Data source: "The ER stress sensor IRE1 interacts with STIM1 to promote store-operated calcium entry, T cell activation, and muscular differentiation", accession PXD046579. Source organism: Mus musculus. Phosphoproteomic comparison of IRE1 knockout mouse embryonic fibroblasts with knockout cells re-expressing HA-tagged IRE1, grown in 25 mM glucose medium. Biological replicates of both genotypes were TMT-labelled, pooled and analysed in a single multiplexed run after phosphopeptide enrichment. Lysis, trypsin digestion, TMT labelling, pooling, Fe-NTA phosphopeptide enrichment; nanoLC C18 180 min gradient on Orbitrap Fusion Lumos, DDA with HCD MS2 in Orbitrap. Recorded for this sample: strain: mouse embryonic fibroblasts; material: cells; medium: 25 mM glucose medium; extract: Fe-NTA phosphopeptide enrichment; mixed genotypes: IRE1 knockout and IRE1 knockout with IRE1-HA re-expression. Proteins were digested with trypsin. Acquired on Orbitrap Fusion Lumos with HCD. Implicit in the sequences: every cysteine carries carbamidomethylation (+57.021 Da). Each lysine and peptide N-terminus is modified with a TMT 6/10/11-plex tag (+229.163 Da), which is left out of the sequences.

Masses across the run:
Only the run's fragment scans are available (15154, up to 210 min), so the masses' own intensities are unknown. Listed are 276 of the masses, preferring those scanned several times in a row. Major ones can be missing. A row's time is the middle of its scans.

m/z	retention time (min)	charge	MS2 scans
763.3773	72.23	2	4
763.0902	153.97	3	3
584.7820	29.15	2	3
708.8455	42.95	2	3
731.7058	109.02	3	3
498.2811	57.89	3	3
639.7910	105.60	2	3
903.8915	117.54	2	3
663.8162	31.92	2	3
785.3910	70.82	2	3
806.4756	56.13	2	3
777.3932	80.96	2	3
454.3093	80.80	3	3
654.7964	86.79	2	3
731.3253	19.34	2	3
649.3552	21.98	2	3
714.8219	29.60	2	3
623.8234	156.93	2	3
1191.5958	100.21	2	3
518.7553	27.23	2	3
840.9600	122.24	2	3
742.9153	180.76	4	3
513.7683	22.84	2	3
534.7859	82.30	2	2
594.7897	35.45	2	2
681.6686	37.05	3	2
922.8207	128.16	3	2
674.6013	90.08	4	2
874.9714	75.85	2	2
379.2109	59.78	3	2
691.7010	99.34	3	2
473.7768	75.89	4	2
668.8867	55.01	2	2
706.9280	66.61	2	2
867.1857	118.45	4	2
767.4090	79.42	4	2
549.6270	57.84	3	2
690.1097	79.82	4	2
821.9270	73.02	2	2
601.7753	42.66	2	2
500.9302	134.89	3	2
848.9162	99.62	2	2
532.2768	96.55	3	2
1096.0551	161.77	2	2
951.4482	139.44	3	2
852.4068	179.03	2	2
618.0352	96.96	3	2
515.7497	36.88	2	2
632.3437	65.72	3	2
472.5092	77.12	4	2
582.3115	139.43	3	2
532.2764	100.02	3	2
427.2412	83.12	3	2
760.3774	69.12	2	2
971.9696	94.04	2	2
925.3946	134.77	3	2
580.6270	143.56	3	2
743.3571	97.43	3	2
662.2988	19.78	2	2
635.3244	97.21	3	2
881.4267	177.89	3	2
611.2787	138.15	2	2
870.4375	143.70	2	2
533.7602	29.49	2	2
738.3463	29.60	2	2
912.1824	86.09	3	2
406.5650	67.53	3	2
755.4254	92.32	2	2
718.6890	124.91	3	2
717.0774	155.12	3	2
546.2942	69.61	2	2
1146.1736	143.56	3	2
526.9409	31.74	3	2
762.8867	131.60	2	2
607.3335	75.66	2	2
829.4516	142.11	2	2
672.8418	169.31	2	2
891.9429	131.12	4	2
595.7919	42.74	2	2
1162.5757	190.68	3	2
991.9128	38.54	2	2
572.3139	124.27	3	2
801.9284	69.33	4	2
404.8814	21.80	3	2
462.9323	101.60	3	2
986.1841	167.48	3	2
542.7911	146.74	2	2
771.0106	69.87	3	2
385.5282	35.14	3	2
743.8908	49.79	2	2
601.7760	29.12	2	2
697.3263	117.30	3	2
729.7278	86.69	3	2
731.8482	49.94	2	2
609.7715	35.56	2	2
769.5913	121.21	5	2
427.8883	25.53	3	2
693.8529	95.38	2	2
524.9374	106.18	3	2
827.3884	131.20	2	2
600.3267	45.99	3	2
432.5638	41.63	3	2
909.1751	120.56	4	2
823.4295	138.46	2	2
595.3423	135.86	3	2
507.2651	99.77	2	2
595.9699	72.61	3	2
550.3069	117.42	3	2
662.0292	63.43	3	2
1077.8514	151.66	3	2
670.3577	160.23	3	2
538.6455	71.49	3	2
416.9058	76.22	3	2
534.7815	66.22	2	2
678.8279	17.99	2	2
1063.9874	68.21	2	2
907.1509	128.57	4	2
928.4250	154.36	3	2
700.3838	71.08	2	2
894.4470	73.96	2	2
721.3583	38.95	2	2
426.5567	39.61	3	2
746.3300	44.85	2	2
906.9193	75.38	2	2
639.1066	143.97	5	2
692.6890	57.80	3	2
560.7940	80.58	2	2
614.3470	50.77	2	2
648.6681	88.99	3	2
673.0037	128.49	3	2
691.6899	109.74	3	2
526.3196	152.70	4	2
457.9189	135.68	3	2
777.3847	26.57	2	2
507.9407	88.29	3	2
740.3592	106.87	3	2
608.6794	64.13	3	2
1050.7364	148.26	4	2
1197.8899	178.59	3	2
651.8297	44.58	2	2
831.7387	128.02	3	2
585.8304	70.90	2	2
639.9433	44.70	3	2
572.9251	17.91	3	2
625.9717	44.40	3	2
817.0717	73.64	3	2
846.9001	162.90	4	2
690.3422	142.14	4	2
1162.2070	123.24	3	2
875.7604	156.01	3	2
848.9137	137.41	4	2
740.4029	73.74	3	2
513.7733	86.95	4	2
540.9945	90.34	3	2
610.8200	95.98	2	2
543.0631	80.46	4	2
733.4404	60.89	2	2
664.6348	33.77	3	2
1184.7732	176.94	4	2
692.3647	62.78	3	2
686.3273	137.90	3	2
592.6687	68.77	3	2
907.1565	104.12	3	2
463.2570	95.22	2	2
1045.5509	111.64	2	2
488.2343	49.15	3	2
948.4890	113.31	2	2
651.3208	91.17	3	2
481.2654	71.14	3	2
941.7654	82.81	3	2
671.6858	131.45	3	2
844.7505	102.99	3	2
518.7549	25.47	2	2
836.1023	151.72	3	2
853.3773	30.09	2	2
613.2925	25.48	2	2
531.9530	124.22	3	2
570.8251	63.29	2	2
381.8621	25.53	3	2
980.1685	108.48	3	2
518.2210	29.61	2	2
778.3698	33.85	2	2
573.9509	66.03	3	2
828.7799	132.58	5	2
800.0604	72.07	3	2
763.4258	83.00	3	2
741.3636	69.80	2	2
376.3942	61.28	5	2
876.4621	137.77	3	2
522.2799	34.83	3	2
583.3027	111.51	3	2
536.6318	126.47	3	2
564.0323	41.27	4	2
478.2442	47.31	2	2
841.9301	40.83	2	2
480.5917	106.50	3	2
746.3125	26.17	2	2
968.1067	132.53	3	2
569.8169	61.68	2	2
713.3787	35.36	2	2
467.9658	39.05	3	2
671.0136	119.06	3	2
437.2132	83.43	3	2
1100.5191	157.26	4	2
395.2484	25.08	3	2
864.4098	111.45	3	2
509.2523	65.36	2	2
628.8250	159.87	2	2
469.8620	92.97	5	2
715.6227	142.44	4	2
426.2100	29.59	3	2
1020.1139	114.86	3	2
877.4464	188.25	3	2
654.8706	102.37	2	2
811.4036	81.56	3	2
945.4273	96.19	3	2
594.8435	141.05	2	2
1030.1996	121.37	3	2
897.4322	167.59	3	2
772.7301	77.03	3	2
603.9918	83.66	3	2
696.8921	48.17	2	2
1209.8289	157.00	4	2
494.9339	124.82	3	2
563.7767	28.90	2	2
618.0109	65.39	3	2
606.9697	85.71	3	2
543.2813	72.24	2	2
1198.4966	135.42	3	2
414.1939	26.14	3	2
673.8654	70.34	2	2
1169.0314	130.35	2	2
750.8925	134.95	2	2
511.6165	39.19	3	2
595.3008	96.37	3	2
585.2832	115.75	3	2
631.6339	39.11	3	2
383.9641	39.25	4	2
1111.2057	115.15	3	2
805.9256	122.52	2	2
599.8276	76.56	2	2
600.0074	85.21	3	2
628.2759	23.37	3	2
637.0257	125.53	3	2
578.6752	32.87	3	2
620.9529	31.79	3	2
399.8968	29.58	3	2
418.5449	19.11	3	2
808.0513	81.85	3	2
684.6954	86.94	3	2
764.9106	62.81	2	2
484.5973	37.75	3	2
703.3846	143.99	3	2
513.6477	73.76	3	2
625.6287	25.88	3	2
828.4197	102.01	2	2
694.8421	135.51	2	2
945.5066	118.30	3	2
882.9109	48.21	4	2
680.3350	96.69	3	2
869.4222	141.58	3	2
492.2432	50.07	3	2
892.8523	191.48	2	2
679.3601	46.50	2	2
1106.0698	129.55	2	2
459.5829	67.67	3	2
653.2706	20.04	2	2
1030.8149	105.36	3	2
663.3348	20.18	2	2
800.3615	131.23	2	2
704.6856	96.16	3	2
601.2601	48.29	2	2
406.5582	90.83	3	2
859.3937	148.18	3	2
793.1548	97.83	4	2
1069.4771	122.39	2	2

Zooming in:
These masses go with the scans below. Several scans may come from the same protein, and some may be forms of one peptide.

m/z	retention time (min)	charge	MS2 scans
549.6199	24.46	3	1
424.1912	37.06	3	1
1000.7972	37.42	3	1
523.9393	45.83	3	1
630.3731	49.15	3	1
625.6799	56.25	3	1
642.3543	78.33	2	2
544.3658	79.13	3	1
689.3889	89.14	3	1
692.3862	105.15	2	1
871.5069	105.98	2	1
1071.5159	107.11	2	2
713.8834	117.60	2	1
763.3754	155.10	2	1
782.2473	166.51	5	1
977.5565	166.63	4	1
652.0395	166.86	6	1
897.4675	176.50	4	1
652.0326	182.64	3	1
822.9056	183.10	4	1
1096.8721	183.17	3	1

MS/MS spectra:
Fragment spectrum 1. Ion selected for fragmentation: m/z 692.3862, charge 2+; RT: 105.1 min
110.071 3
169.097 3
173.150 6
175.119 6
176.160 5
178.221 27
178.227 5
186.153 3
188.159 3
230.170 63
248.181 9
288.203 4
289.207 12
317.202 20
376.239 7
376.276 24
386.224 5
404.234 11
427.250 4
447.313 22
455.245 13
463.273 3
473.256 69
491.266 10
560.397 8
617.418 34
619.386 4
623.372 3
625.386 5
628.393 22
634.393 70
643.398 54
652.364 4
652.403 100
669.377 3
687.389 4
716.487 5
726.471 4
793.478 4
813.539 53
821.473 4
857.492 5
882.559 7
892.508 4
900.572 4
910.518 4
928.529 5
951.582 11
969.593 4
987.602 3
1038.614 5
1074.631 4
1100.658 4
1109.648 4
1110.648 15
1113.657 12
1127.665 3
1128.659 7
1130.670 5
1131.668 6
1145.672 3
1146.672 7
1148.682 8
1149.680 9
Peptide matches:
1. SSS[Phospho]PVGLAK | 95%
Source protein: Eukaryotic translation initiation factor 4E transporter (Eif4enif1, Q9EST3)
Annotated peaks:
230.170 intact tag
289.207 a(1)
317.202 b(1)
376.239 a(2)
376.276 y(1)
386.224 b(2)-H2O
404.234 b(2)
447.313 y(2)
473.256 b(3)-H3PO4
560.397 y(3)
617.418 y(4)
643.398 precursor-H3PO4 2+
669.377 b(5)-H3PO4
716.487 y(5)
813.539 y(6)
882.559 y(7)-H3PO4
910.518 b(8)-H3PO4
969.593 y(8)-H3PO4

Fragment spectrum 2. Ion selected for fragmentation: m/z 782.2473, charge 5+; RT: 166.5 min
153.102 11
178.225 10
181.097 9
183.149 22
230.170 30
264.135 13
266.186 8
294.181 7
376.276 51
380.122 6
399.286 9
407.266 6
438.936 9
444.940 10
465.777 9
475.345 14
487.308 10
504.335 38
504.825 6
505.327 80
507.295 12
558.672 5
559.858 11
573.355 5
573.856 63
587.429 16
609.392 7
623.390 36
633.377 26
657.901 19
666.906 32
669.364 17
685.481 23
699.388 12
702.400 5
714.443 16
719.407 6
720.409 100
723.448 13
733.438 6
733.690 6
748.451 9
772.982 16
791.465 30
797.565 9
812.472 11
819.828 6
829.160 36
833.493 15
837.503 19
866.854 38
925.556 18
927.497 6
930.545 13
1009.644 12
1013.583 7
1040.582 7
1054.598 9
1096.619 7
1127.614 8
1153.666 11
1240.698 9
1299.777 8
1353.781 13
Peptide matches:
1. KPLPDHVSIVEPKDEILPTT[Phospho]PISEQK | 98%
Source protein: Small ribosomal subunit protein uS3 (Rps3, P62908)
Annotated peaks:
230.170 intact tag
376.276 y(1)
380.122 int PTT[Phospho]
399.286 b(3) 2+
444.940 b(8) 3+
465.777 y(6) 2+
487.308 y(2)-NH3
504.335 y(2)
505.327 b(5) 2+
507.295 y(7)-H3PO4 2+
558.672 b(11) 3+
573.856 b(6) 2+
587.429 b(1)
623.390 b(7) 2+
633.377 y(3)
657.901 b(8)-H2O 2+
666.906 b(8) 2+
699.388 int EPKD
702.400 y(4)-H2O
714.443 b(9)-H2O 2+
720.409 y(4)
723.448 b(9) 2+
748.451 b(14) 3+
772.982 b(10) 2+
791.465 b(15) 3+
797.565 b(3)
812.472 int PKDEI
829.160 b(16) 3+
833.493 y(5)
837.503 b(11) 2+
866.854 b(17) 3+
925.556 int PKDEIL
930.545 y(6)
1009.644 b(5)
1013.583 y(7)-H3PO4
1299.777 b(17) 2+

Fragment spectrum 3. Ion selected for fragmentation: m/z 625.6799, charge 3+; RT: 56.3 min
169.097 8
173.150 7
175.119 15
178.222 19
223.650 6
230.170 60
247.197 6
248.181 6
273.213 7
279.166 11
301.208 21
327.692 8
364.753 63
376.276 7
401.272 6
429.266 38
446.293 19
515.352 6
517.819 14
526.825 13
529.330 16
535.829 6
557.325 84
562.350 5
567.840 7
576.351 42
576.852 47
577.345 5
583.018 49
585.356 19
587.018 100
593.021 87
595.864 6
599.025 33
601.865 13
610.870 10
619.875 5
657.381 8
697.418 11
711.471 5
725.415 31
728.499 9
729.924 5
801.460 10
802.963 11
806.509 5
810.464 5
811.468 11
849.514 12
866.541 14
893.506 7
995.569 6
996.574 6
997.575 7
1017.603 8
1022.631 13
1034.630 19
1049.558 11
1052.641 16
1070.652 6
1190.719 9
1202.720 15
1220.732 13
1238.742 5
Peptide matches:
1. AQQPAPASS[Phospho]PVKR | 80%
2. AQQPAPAS[Phospho]SPVKR | 20%
Source protein: Myocardin-related transcription factor A (Mrtfa, Q8K4J6)
Annotated peaks, taking the likeliest candidate:
169.097 int PA
175.119 y(1)
230.170 intact tag
273.213 a(1)
301.208 b(1)
364.753 y(4) 2+
401.272 a(2)
429.266 b(2)
515.352 y(2)-NH3
526.825 y(8)-H3PO4 2+
529.330 a(3)
557.325 b(3)
593.021 precursor-H3PO4 3+
610.870 y(10)-H3PO4 2+
697.418 a(5)
711.471 y(4)-NH3
725.415 b(5)
728.499 y(4)
893.506 b(7)
1049.558 b(9)-H3PO4
1052.641 y(8)-H3PO4
1220.732 y(10)-H3PO4

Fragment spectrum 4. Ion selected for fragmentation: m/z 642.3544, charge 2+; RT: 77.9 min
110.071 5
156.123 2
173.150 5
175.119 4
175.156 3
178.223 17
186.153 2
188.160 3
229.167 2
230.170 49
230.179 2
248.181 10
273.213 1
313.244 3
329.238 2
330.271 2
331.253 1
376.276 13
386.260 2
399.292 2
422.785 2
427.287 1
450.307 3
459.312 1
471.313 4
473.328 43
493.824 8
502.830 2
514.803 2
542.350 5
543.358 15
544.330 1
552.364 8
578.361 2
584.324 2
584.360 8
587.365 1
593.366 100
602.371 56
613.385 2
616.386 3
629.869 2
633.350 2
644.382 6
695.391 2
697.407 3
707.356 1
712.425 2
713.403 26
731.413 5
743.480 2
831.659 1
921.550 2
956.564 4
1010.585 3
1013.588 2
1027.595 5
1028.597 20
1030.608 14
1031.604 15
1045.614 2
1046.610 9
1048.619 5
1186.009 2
Peptide matches:
1. TAELS[Phospho]PK | 90%
Source protein: Zinc finger homeobox protein 4 (Zfhx4, Q9JJN2)
Annotated peaks:
230.170 intact tag
376.276 y(1)
473.328 y(2)
542.350 y(3)-H3PO4
593.366 precursor-H3PO4 2+
616.386 a(4)
633.350 precursor-H2O 2+
644.382 b(4)
713.403 b(5)-H3PO4

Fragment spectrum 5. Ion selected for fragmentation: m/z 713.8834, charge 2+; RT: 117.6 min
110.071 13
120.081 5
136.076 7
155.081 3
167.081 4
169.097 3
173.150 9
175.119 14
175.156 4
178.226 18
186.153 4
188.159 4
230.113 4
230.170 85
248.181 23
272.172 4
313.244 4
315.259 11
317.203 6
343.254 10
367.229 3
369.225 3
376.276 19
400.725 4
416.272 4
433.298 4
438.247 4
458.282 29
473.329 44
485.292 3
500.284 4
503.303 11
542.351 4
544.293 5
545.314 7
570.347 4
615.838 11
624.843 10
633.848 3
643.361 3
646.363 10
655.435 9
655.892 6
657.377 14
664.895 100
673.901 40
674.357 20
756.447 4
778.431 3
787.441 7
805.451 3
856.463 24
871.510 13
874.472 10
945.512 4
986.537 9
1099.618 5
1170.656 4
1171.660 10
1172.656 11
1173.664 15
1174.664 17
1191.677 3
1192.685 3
Peptide matches:
1. IDSEIS[Phospho]PK | 99%
Source protein: ESF1 homolog (Esf1, Q3V1V3)
Annotated peaks:
230.170 intact tag
315.259 a(1)
343.254 b(1)
376.276 y(1)
458.282 b(2)
473.329 y(2)
542.351 y(3)-H3PO4
545.314 b(3)
646.363 a(4)
655.435 y(4)-H3PO4
664.895 precursor-H3PO4 2+
674.357 b(4)
787.441 b(5)
856.463 b(6)-H3PO4
871.510 y(6)-H3PO4
986.537 y(7)-H3PO4

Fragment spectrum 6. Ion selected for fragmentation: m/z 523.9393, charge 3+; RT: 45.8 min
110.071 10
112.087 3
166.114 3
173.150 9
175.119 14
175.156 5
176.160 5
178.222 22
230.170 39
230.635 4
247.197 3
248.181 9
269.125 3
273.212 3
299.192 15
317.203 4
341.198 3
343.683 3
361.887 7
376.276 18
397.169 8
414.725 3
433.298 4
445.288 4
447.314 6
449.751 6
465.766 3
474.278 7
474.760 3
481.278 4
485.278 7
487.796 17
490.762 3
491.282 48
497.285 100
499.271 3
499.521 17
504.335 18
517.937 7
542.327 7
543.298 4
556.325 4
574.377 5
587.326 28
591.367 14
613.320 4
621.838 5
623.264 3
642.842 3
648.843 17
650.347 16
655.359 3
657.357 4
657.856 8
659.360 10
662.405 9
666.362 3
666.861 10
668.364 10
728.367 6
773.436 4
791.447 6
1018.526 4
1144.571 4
Peptide matches:
1. S[Phospho]PEREASGAK | 99%
Source protein: NF-kappa-B-activating protein (Nkap, Q9D0F4)
Annotated peaks:
112.087 imm. R-NH3
230.170 intact tag
341.198 b(4)-H3PO4 2+
376.276 y(1)
397.169 b(1)
447.314 y(2)
465.766 y(7)-NH3 2+
474.278 y(7) 2+
491.282 precursor-H3PO4 3+
504.335 y(3)
517.937 precursor-H2O 3+
587.326 y(9) 2+
591.367 y(4)
623.264 b(3)
662.405 y(5)
773.436 y(6)-H2O
791.447 y(6)

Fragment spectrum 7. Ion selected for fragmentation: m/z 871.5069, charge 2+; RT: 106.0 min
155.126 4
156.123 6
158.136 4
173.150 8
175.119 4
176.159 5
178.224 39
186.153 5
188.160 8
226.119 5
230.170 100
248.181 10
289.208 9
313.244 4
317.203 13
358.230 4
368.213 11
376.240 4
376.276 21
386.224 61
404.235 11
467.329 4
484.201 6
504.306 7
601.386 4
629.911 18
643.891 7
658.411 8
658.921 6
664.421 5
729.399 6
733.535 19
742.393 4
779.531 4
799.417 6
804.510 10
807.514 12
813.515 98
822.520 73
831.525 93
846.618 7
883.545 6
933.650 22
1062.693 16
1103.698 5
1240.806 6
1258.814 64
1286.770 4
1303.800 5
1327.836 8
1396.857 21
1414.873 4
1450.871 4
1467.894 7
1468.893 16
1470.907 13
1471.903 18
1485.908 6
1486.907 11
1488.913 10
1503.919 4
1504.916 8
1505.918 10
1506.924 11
Peptide matches:
1. SS[Phospho]PVESLKK | 99%
Source protein: Eukaryotic translation initiation factor 4E transporter (Eif4enif1, Q9EST3)
Annotated peaks:
230.170 intact tag
289.208 a(1)
317.203 b(1)
376.276 y(1)
386.224 b(2)-H3PO4
467.329 y(4) 2+
484.201 b(2)
629.911 y(7) 2+
664.421 y(8)-H3PO4 2+
733.535 y(2)
822.520 precursor-H3PO4 2+
846.618 y(3)
883.545 int PVESLK
933.650 y(4)
1062.693 y(5)
1240.806 y(7)-H2O
1258.814 y(7)
1327.836 y(8)-H3PO4

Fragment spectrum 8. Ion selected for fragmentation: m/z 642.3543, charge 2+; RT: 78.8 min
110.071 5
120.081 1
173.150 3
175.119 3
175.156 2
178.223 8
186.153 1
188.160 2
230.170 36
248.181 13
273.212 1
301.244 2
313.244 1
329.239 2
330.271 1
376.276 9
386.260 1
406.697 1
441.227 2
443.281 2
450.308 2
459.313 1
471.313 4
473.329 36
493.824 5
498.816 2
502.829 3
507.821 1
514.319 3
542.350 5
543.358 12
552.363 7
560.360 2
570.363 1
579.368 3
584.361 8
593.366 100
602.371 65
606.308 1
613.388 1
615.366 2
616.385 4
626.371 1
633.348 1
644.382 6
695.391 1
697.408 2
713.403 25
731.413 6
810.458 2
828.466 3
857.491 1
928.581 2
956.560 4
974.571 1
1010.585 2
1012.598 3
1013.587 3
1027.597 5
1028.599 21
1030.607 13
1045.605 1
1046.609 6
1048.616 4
Same precursor as scan 4. The peaks in common include scan 4's b(4), y(1) and y(2).
Peptide matches:
1. TAELS[Phospho]PK | 90%
Source protein: Zinc finger homeobox protein 4 (Zfhx4, Q9JJN2)
Annotated peaks:
230.170 intact tag
376.276 y(1)
473.329 y(2)
542.350 y(3)-H3PO4
593.366 precursor-H3PO4 2+
616.385 a(4)
626.371 b(4)-H2O
633.348 precursor-H2O 2+
644.382 b(4)
713.403 b(5)-H3PO4
810.458 b(6)-H3PO4

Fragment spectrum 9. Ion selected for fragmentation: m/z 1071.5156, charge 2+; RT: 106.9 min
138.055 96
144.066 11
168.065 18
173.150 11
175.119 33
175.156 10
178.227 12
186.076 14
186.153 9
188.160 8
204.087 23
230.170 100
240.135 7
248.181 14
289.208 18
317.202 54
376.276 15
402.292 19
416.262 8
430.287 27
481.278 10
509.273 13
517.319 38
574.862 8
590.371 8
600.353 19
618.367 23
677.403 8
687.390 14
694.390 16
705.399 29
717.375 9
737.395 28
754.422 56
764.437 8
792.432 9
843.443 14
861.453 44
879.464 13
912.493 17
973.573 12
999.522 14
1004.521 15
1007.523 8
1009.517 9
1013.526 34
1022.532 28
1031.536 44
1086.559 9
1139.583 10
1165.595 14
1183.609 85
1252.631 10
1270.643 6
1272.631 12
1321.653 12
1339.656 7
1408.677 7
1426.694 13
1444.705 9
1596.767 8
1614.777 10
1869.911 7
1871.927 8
Peptide matches:
1. SLSTSSS[Phospho]PSSGTPGPSGLAR | 90%
Source protein: Myocardin-related transcription factor A (Mrtfa, Q8K4J6)
Annotated peaks:
175.119 y(1)
230.170 intact tag
289.208 a(1)
317.202 b(1)
402.292 a(2)
416.262 y(4)
430.287 b(2)
509.273 int PGPSGL
517.319 b(3)
590.371 a(4)
600.353 y(6)
618.367 b(4)
677.403 a(5)
687.390 b(5)-H2O
705.399 b(5)
737.395 y(8)-NH3
754.422 y(8)
764.437 a(6)
792.432 b(6)
861.453 b(7)-H3PO4
912.493 y(10)
999.522 y(11)
1022.532 precursor-H3PO4 2+
1086.559 y(12)
1165.595 y(13)-H2O
1183.609 y(13)
1252.631 y(14)-H3PO4
1339.656 y(15)-H3PO4
1426.694 y(16)-H3PO4
1444.705 b(14)-H3PO4
1614.777 y(18)-H3PO4

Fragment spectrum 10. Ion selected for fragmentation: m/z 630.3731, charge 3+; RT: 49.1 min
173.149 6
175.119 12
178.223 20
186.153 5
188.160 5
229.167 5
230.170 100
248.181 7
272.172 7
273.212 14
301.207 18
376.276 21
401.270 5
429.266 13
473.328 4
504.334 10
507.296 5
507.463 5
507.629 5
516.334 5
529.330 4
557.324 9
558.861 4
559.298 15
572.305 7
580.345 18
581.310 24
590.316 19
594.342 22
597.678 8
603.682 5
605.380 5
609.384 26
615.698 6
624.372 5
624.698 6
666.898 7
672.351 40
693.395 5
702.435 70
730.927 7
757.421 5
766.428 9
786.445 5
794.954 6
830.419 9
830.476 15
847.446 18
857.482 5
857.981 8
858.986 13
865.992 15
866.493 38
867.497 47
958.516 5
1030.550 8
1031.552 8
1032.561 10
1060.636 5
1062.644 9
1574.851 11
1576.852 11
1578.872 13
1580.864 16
Peptide matches:
1. AQQDTGKPTQK | 99%
Source protein: ESF1 homolog (Esf1, Q3V1V3)
Annotated peaks:
230.170 intact tag
273.212 a(1)
301.207 b(1)
376.276 y(1)
401.270 a(2)
429.266 b(2)
504.334 y(2)
516.334 int TGK
529.330 a(3)
557.324 b(3)
558.861 y(6) 2+
594.342 b(7) 2+
605.380 y(3)
609.384 y(7) 2+
624.372 precursor-H2O 3+
624.698 precursor-NH3 3+
666.898 y(8) 2+
672.351 b(4)
693.395 b(9) 2+
702.435 y(4)
730.927 y(9) 2+
757.421 b(10) 2+
786.445 y(10)-NH3 2+
794.954 y(10) 2+
830.419 b(6)

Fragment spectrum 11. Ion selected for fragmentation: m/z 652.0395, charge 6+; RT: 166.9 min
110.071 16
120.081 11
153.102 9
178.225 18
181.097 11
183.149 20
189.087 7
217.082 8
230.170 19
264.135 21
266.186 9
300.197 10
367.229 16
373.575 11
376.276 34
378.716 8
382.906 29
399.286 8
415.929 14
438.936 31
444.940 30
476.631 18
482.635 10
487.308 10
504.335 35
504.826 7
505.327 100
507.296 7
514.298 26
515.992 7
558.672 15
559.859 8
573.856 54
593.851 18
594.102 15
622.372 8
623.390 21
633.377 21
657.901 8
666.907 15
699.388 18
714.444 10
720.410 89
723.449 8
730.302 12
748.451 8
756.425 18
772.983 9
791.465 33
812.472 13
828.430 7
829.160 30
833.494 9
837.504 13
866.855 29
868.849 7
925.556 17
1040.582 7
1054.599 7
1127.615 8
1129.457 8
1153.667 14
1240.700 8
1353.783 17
The same neutral mass as scan 2, at another charge and at about the same time. Shared peaks include scan 2's b(15) 3+, b(16) 3+, b(17) 3+, y(1), y(2), y(3), y(4) and y(5).
Peptide matches:
1. KPLPDHVSIVEPKDEILPTT[Phospho]PISEQK | 90%
2. KPLPDHVSIVEPKDEILPT[Phospho]TPISEQK | 10%
Source protein: Small ribosomal subunit protein uS3 (Rps3, P62908)
Annotated peaks, taking the likeliest candidate:
110.071 imm. H
189.087 int SE-CO
217.082 int SE
230.170 intact tag
376.276 y(1)
382.906 b(6) 3+
399.286 b(3) 2+
415.929 b(7) 3+
444.940 b(8) 3+
482.635 b(9) 3+
487.308 y(2)-NH3
504.335 y(2)
505.327 b(5) 2+
507.296 y(7)-H3PO4 2+
558.672 b(11) 3+
573.856 b(6) 2+
623.390 b(7) 2+
633.377 y(3)
657.901 b(8)-H2O 2+
666.907 b(8) 2+
699.388 int EPKD
714.444 b(9)-H2O 2+
720.410 y(4)
723.449 b(9) 2+
748.451 b(14) 3+
772.983 b(10) 2+
791.465 b(15) 3+
812.472 int PKDEI
829.160 b(16) 3+
833.494 y(5)
837.504 b(11) 2+
866.855 b(17) 3+
925.556 int PKDEIL

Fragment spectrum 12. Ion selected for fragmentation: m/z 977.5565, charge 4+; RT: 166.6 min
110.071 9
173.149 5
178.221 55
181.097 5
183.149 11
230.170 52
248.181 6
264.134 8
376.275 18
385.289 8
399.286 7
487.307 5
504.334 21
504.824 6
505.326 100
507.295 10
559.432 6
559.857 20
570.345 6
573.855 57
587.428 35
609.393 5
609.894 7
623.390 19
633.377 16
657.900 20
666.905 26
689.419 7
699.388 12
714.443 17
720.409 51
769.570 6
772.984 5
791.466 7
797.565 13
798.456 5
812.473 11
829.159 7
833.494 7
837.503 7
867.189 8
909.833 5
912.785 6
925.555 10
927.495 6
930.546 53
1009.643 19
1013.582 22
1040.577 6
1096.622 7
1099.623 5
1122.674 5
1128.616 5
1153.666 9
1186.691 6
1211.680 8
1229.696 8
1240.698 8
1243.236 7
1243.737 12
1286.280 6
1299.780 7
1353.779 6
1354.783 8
Same neutral mass as scan 2, at another charge and at about the same time. The peaks in common include scan 2's b(16) 3+, b(17) 2+, y(1), y(2), y(3), y(4), y(5) and y(6).
Peptide matches:
1. KPLPDHVSIVEPKDEILPTT[Phospho]PISEQK | 98%
Source protein: Small ribosomal subunit protein uS3 (Rps3, P62908)
Annotated peaks:
110.071 imm. H
230.170 intact tag
376.275 y(1)
399.286 b(3) 2+
487.307 y(2)-NH3
504.334 y(2)
505.326 b(5) 2+
507.295 y(7)-H3PO4 2+
559.432 a(1)
570.345 int PKD
573.855 b(6) 2+
587.428 b(1)
623.390 b(7) 2+
633.377 y(3)
657.900 b(8)-H2O 2+
666.905 b(8) 2+
699.388 int EPKD
714.443 b(9)-H2O 2+
720.409 y(4)
769.570 a(3)
772.984 b(10) 2+
791.466 b(15) 3+
797.565 b(3)
812.473 int PKDEI
829.159 b(16) 3+
833.494 y(5)
837.503 b(11) 2+
925.555 int PKDEIL
930.546 y(6)
1009.643 b(5)
1013.582 y(7)-H3PO4
1186.691 b(15) 2+
1211.680 y(9)-H3PO4
1243.236 b(16) 2+
1243.737 b(16) 2+ isotope
1299.780 b(17) 2+

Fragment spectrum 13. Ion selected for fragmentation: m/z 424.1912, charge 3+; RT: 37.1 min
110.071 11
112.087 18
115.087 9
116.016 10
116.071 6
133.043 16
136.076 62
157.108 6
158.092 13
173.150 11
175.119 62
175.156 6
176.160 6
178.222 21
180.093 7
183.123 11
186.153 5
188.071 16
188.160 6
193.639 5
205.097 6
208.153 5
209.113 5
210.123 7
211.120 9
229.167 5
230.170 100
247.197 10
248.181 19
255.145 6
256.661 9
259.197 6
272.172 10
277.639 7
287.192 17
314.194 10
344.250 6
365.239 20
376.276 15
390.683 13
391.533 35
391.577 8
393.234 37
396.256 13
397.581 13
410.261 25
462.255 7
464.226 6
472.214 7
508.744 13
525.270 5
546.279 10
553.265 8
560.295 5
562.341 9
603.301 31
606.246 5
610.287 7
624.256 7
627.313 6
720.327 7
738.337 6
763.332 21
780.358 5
Peptide matches:
1. YCGS[Phospho]YRR | 90%
Source protein: Secretory carrier-associated membrane protein (Gm45927, B2M0S2)
Annotated peaks:
112.087 imm. R-NH3
133.043 imm. C(cam)
136.076 imm. Y
157.108 y(1)-H2O
158.092 y(1)-NH3
175.119 y(1)
230.170 intact tag
314.194 y(2)-NH3
365.239 a(1)
390.683 y(6)-H3PO4 2+
391.533 precursor-H3PO4 3+
393.234 b(1)
525.270 a(2)
553.265 b(2)
610.287 b(3)
780.358 y(6)-H3PO4

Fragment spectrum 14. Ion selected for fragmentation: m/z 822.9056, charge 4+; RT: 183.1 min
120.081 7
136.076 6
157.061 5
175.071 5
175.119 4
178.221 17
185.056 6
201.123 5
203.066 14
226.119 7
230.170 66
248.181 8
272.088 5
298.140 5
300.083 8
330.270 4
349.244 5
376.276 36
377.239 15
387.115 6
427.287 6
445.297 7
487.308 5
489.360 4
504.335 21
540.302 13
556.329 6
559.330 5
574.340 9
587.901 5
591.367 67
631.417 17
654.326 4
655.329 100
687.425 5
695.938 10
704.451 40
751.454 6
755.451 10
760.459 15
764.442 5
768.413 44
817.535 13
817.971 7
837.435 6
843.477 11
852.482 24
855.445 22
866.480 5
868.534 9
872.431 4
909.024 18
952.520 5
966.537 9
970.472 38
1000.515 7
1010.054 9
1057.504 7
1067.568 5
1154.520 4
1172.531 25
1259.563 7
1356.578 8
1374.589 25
Peptide matches:
1. FYDLSDSDSDLS[Phospho]DEESKILSQK | 99%
Source protein: ESF1 homolog (Esf1, Q3V1V3)
Annotated peaks:
120.081 imm. F
136.076 imm. Y
175.071 int SD-CO
185.056 int SD-H2O
201.123 int LS
203.066 int SD
230.170 intact tag
349.244 a(1)
376.276 y(1)
377.239 b(1)
427.287 int SK-H2O
445.297 int SK
487.308 y(2)-NH3
504.335 y(2)
540.302 b(2)
574.340 y(3)-NH3
587.901 y(6) 2+
591.367 y(3)
631.417 y(7) 2+
655.329 b(3)
687.425 y(4)-NH3
695.938 y(8) 2+
704.451 y(4)
751.454 y(9)-H2O 2+
760.459 y(9) 2+
768.413 b(4)
817.535 y(5)
817.971 y(10) 2+
837.435 b(5)-H2O
852.482 y(11)-H3PO4 2+
855.445 b(5)
909.024 y(12)-H3PO4 2+
966.537 y(13)-H3PO4 2+
970.472 b(6)
1010.054 y(14)-H3PO4 2+
1057.504 b(7)
1067.568 y(15)-H3PO4 2+
1154.520 b(8)-H2O
1172.531 b(8)
1259.563 b(9)
1356.578 b(10)-H2O
1374.589 b(10)

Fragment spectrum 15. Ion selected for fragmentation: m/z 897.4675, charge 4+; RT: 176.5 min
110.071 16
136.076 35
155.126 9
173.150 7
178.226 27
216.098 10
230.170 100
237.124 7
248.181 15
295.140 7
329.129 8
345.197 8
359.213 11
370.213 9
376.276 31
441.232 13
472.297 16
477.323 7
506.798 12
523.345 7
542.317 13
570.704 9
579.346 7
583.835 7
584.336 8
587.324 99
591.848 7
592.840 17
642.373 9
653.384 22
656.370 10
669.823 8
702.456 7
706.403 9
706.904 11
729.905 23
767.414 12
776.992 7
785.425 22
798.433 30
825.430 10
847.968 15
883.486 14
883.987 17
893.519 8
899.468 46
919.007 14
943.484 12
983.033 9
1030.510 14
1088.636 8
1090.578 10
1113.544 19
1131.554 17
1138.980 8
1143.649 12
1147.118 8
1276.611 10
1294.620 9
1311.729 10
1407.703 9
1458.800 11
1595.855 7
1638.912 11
Peptide matches:
1. ELDPTNMTYITNQAAVHFEKGDYNK | 99%
Source protein: Stress-induced-phosphoprotein 1 (Stip1, Q60864)
Annotated peaks:
110.071 imm. H
136.076 imm. Y
216.098 int TN
230.170 intact tag
359.213 b(1)
376.276 y(1)
472.297 b(2)
587.324 b(3)
591.848 y(6) 2+
653.384 y(3)
656.370 y(7) 2+
729.905 y(8) 2+
767.414 b(5)-H2O
785.425 b(5)
798.433 y(9) 2+
825.430 y(5)
847.968 y(10) 2+
883.486 y(11) 2+
883.987 y(11) 2+ isotope
899.468 b(6)
919.007 y(12) 2+
983.033 y(13) 2+
1030.510 b(7)
1090.578 y(15) 2+
1113.544 b(8)-H2O
1131.554 b(8)
1147.118 y(16) 2+
1276.611 b(9)-H2O
1294.620 b(9)
1311.729 y(7)
1407.703 b(10)
1458.800 y(8)
1595.855 y(9)

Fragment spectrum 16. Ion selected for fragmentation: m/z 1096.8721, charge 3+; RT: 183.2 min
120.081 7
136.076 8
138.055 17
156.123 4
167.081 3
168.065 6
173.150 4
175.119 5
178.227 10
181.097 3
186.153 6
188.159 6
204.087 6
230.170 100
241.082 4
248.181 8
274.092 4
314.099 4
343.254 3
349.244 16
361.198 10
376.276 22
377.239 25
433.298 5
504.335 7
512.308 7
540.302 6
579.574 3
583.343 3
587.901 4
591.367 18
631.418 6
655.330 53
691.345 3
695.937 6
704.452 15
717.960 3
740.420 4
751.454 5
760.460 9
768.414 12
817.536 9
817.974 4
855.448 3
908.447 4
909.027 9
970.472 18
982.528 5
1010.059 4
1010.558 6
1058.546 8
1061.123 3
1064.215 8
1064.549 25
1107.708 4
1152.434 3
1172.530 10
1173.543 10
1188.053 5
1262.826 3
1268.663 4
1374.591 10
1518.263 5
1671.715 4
Same neutral mass as scan 14, in a different charge state and at about the same time. Shared peaks include that scan's y(3), y(4), y(5), y(6) 2+, y(7) 2+, y(8) 2+, y(9) 2+ and y(10) 2+.
Peptide matches:
1. FYDLSDSDSDLS[Phospho]DEESKILSQK | 98%
Source protein: ESF1 homolog (Esf1, Q3V1V3)
Annotated peaks:
120.081 imm. F
136.076 imm. Y
230.170 intact tag
349.244 a(1)
376.276 y(1)
377.239 b(1)
504.335 y(2)
512.308 a(2)
540.302 b(2)
587.901 y(6) 2+
591.367 y(3)
631.418 y(7) 2+
655.330 b(3)
695.937 y(8) 2+
704.452 y(4)
740.420 a(4)
751.454 y(9)-H2O 2+
760.460 y(9) 2+
768.414 b(4)
817.536 y(5)
817.974 y(10) 2+
855.448 b(5)
909.027 y(12)-H3PO4 2+
970.472 b(6)
1010.059 y(14)-H3PO4 2+
1010.558 y(14)-H3PO4 2+ isotope
1064.215 precursor-H3PO4 3+
1064.549 precursor-H3PO4 3+ isotope
1172.530 b(8)
1173.543 b(8) isotope
1268.663 y(19)-H3PO4 2+
1374.591 b(10)
1671.715 b(13)-H3PO4

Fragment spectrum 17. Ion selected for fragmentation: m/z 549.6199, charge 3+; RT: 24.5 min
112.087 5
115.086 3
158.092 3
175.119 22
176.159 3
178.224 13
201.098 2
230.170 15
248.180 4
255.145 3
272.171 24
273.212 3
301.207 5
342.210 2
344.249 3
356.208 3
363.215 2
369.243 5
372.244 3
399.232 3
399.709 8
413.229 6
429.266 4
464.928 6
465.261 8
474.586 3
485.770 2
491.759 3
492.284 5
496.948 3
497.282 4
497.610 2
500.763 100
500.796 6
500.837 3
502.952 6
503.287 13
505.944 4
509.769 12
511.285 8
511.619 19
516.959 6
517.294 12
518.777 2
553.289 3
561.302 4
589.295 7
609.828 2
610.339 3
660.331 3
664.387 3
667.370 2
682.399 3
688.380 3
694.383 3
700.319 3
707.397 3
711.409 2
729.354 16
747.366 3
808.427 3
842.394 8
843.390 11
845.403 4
Peptide matches:
1. AQAWSRDIAEDR | 45%
Source protein: Cullin-9 (Cul9, Q80TT8), if the peptide is right
Annotated peaks:
112.087 imm. R-NH3
158.092 y(1)-NH3
175.119 y(1)
230.170 intact tag
273.212 a(1)
301.207 b(1)
429.266 b(2)
465.261 b(6) 2+
700.319 y(6)-H2O

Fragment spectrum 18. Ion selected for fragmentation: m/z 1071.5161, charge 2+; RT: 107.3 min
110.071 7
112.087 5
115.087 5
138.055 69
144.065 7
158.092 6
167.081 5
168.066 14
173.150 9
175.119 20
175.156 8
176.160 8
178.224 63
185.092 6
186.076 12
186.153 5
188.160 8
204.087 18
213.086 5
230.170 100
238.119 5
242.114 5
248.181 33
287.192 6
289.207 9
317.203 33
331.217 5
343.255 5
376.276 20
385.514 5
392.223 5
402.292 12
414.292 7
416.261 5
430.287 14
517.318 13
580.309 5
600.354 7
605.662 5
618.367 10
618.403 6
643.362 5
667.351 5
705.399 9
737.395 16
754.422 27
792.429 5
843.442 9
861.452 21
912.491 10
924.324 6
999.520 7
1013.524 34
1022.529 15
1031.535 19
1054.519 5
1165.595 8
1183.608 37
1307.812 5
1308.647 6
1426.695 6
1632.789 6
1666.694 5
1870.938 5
The same precursor as scan 9 and at about the same time. Recurring here: that scan's b(5), b(6), y(1), y(4), y(8), y(10), y(11) and y(13).
Peptide matches:
1. SLSTSSS[Phospho]PSSGTPGPSGLAR | 98%
Source protein: Myocardin-related transcription factor A (Mrtfa, Q8K4J6)
Annotated peaks:
112.087 imm. R-NH3
158.092 y(1)-NH3
175.119 y(1)
230.170 intact tag
242.114 int GPS
289.207 a(1)
317.203 b(1)
402.292 a(2)
416.261 y(4)
430.287 b(2)
517.318 b(3)
618.367 b(4)
705.399 b(5)
737.395 y(8)-NH3
754.422 y(8)
792.429 b(6)
861.452 b(7)-H3PO4
912.491 y(10)
999.520 y(11)
1022.529 precursor-H3PO4 2+
1165.595 y(13)-H2O
1183.608 y(13)
1426.695 y(16)-H3PO4

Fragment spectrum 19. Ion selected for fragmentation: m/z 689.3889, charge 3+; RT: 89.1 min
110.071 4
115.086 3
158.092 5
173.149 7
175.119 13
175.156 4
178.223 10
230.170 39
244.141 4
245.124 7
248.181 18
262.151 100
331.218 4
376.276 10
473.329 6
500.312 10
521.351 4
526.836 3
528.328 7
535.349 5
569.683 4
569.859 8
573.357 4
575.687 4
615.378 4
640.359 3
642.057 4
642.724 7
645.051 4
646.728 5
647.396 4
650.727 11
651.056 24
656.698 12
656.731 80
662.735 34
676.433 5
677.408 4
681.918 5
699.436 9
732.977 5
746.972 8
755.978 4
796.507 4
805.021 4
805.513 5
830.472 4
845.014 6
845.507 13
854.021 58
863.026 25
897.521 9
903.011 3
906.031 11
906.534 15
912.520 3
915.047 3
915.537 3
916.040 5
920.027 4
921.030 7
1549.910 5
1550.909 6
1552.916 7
Peptide matches:
1. TQRPKS[Phospho]LQLVDSR | 99%
Source protein: Dedicator of cytokinesis protein 5 (Dock5, B2RY04)
Annotated peaks:
158.092 y(1)-NH3
175.119 y(1)
230.170 intact tag
244.141 y(2)-H2O
245.124 y(2)-NH3
262.151 y(2)
331.218 b(1)
526.836 b(5)-NH3 2+
535.349 b(5) 2+
569.859 b(6)-H3PO4 2+
615.378 b(3)
656.731 precursor-H3PO4 3+
677.408 y(10)-H3PO4 2+
746.972 b(9)-H3PO4 2+
796.507 b(10)-H3PO4 2+
830.472 y(7)
854.021 b(11)-H3PO4 2+
903.011 b(11) 2+

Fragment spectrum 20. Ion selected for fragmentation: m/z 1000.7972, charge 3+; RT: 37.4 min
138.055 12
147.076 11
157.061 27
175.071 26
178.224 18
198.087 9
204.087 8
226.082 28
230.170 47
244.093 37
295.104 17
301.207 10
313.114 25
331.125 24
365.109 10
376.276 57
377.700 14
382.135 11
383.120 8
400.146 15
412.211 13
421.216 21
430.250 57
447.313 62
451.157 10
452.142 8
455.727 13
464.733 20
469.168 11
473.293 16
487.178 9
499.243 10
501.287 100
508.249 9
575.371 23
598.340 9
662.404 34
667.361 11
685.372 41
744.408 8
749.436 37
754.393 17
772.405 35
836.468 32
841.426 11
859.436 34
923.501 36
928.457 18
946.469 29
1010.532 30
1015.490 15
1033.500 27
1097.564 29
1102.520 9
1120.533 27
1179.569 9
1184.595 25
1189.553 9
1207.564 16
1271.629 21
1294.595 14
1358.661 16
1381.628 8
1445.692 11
Peptide matches:
1. AEAPSSSSSSSSSSSSSSSSSSSSSQAK | 99%
Source protein: Zinc finger protein 865 (Znf865, Q3U3I9)
Annotated peaks:
147.076 int SS-CO
157.061 int SS-H2O
175.071 int SS
230.170 intact tag
301.207 b(1)
376.276 y(1)
430.250 b(2)
447.313 y(2)
473.293 a(3)
501.287 b(3)
575.371 y(3)
598.340 b(4)
662.404 y(4)
667.361 b(5)-H2O
685.372 b(5)
744.408 a(6)
749.436 y(5)
754.393 b(6)-H2O
772.405 b(6)
836.468 y(6)
841.426 b(7)-H2O
859.436 b(7)
923.501 y(7)
928.457 b(8)-H2O
946.469 b(8)
1010.532 y(8)
1015.490 b(9)-H2O
1033.500 b(9)
1097.564 y(9)
1102.520 b(10)-H2O
1120.533 b(10)
1179.569 a(11)
1184.595 y(10)
1189.553 b(11)-H2O
1207.564 b(11)
1271.629 y(11)
1294.595 b(12)
1358.661 y(12)
1381.628 b(13)
1445.692 y(13)

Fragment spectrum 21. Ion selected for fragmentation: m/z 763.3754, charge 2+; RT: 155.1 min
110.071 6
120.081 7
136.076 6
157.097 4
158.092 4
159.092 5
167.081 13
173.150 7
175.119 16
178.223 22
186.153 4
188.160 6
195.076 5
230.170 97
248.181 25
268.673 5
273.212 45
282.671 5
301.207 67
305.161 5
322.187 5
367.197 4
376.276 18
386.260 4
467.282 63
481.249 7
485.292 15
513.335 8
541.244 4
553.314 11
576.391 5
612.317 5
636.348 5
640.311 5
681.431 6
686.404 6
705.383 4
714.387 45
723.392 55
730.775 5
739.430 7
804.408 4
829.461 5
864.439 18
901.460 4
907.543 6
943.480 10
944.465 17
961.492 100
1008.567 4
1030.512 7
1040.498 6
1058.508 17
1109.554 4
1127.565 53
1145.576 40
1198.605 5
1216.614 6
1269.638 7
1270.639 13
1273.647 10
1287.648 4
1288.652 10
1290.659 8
Peptide matches:
1. APS[Phospho]PPMSQVFR | 99%
Source protein: Eukaryotic translation initiation factor 4E transporter (Eif4enif1, Q9EST3)
Annotated peaks:
120.081 imm. F
158.092 y(1)-NH3
175.119 y(1)
230.170 intact tag
273.212 a(1)
301.207 b(1)
305.161 y(2)-NH3
322.187 y(2)
467.282 b(3)-H3PO4
481.249 y(8) 2+
541.244 int PPMSQ
636.348 y(5)
640.311 int PPMSQV
714.387 precursor-H3PO4 2+
864.439 y(7)
943.480 y(8)-H2O
944.465 y(8)-NH3
961.492 y(8)
1030.512 y(9)-H3PO4
1127.565 y(10)-H3PO4

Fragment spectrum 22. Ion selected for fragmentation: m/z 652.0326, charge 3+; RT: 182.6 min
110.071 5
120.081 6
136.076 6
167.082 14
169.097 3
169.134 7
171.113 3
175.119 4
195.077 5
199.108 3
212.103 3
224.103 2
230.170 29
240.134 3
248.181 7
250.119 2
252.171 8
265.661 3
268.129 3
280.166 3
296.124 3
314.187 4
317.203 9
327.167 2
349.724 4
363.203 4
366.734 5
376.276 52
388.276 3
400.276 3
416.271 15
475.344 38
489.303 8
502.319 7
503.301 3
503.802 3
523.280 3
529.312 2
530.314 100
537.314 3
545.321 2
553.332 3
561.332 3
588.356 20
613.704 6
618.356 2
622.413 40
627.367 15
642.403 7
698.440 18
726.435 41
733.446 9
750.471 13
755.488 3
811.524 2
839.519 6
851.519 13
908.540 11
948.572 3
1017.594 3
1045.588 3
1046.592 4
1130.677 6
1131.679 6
Peptide matches:
1. SVNPVLS[Phospho]PTQFVK | 99%
Source protein: Abnormal spindle-like microcephaly-associated protein homolog (Aspm, Q8CJ27)
Annotated peaks:
120.081 imm. F
171.113 int PT-CO
199.108 int PT
212.103 int NP
230.170 intact tag
317.203 b(1)
327.167 int PTQ
376.276 y(1)
388.276 a(2)
416.271 b(2)
475.344 y(2)
502.319 a(3)
530.314 b(3)
622.413 y(3)
627.367 b(4)
698.440 a(5)
726.435 b(5)
733.446 y(4)-NH3
750.471 y(4)
811.524 a(6)
839.519 b(6)
851.519 y(5)
908.540 b(7)-H3PO4
948.572 y(6)
1017.594 y(7)-H3PO4
1130.677 y(8)-H3PO4
1131.679 y(8)-H3PO4 isotope

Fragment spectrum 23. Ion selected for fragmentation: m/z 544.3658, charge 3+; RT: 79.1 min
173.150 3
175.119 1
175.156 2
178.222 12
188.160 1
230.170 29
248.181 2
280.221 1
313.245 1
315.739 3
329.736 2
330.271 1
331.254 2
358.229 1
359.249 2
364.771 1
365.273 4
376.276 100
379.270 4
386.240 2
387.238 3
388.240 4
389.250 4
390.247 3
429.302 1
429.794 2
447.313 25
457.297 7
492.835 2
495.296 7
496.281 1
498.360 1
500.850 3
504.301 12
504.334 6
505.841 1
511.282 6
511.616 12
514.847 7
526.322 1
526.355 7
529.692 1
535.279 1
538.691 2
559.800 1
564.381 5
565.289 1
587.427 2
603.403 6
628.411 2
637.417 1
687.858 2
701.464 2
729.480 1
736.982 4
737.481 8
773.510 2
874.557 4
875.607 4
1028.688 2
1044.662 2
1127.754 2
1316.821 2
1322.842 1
Peptide matches:
1. KNSILLQK | 80%
Source protein: Potassium/sodium hyperpolarization-activated cyclic nucleotide-gated channel 1 (Hcn1, O88704), if the peptide is right
Annotated peaks:
230.170 intact tag
359.249 y(1)-NH3
376.276 y(1)
386.240 b(3)-NH3 2+
457.297 y(6)-NH3 2+
504.334 y(2)
538.691 precursor-NH3 3+
564.381 b(6) 2+
587.427 b(1)
628.411 b(7) 2+
701.464 b(2)
1044.662 y(7)
1127.754 b(6)

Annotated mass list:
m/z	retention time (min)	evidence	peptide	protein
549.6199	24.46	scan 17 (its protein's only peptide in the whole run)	AQAWSRDIAEDR (only a guess)	Cul9, if the peptide is right (rests on one peptide)
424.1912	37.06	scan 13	YCGS[Phospho]YRR	Secretory carrier-associated membrane protein (B2M0S2)
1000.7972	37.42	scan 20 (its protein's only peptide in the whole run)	AEAPSSSSSSSSSSSSSSSSSSSSSQAK	Znf865 (rests on one peptide)
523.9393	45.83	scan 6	S[Phospho]PEREASGAK	Nkap
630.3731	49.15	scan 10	AQQDTGKPTQK	Esf1
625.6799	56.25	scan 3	AQQPAPASS[Phospho]PVKR (site uncertain)	Mrtfa
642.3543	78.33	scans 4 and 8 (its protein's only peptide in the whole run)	TAELS[Phospho]PK	Zfhx4 (rests on one peptide)
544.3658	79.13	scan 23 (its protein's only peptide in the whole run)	KNSILLQK (uncertain)	Hcn1, if the peptide is right (rests on one peptide)
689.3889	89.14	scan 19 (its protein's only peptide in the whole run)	TQRPKS[Phospho]LQLVDSR	Dock5 (rests on one peptide)
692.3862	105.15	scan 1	SSS[Phospho]PVGLAK	Eif4enif1
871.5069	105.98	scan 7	SS[Phospho]PVESLKK	Eif4enif1
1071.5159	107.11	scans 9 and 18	SLSTSSS[Phospho]PSSGTPGPSGLAR	Mrtfa
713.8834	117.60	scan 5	IDSEIS[Phospho]PK	Esf1
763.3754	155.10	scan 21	APS[Phospho]PPMSQVFR	Eif4enif1
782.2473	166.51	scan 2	KPLPDHVSIVEPKDEILPTT[Phospho]PISEQK	Rps3
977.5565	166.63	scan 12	KPLPDHVSIVEPKDEILPTT[Phospho]PISEQK	Rps3
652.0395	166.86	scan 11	KPLPDHVSIVEPKDEILPTT[Phospho]PISEQK (site uncertain)	Rps3
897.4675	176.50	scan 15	ELDPTNMTYITNQAAVHFEKGDYNK	Stip1
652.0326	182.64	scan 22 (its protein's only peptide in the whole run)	SVNPVLS[Phospho]PTQFVK	Aspm (rests on one peptide)
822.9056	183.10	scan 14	FYDLSDSDSDLS[Phospho]DEESKILSQK	Esf1
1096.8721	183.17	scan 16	FYDLSDSDSDLS[Phospho]DEESKILSQK	Esf1

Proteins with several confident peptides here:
- Scans 1, 7 and 21: 3 peptides of Eukaryotic translation initiation factor 4E transporter (Eif4enif1, Q9EST3). These scans cover residues 76-84, 561-571 and 947-955 of its 983 residues.
- Scans 3, 9 and 18: 2 peptides of Myocardin-related transcription factor A (Mrtfa, Q8K4J6). These scans cover residues 349-368 and 598-610 of its 964 residues.
- Scans 5, 10, 14 and 16: 3 peptides of ESF1 homolog (Esf1, Q3V1V3). These scans cover residues 71-92, 151-158 and 805-815 of its 845 residues.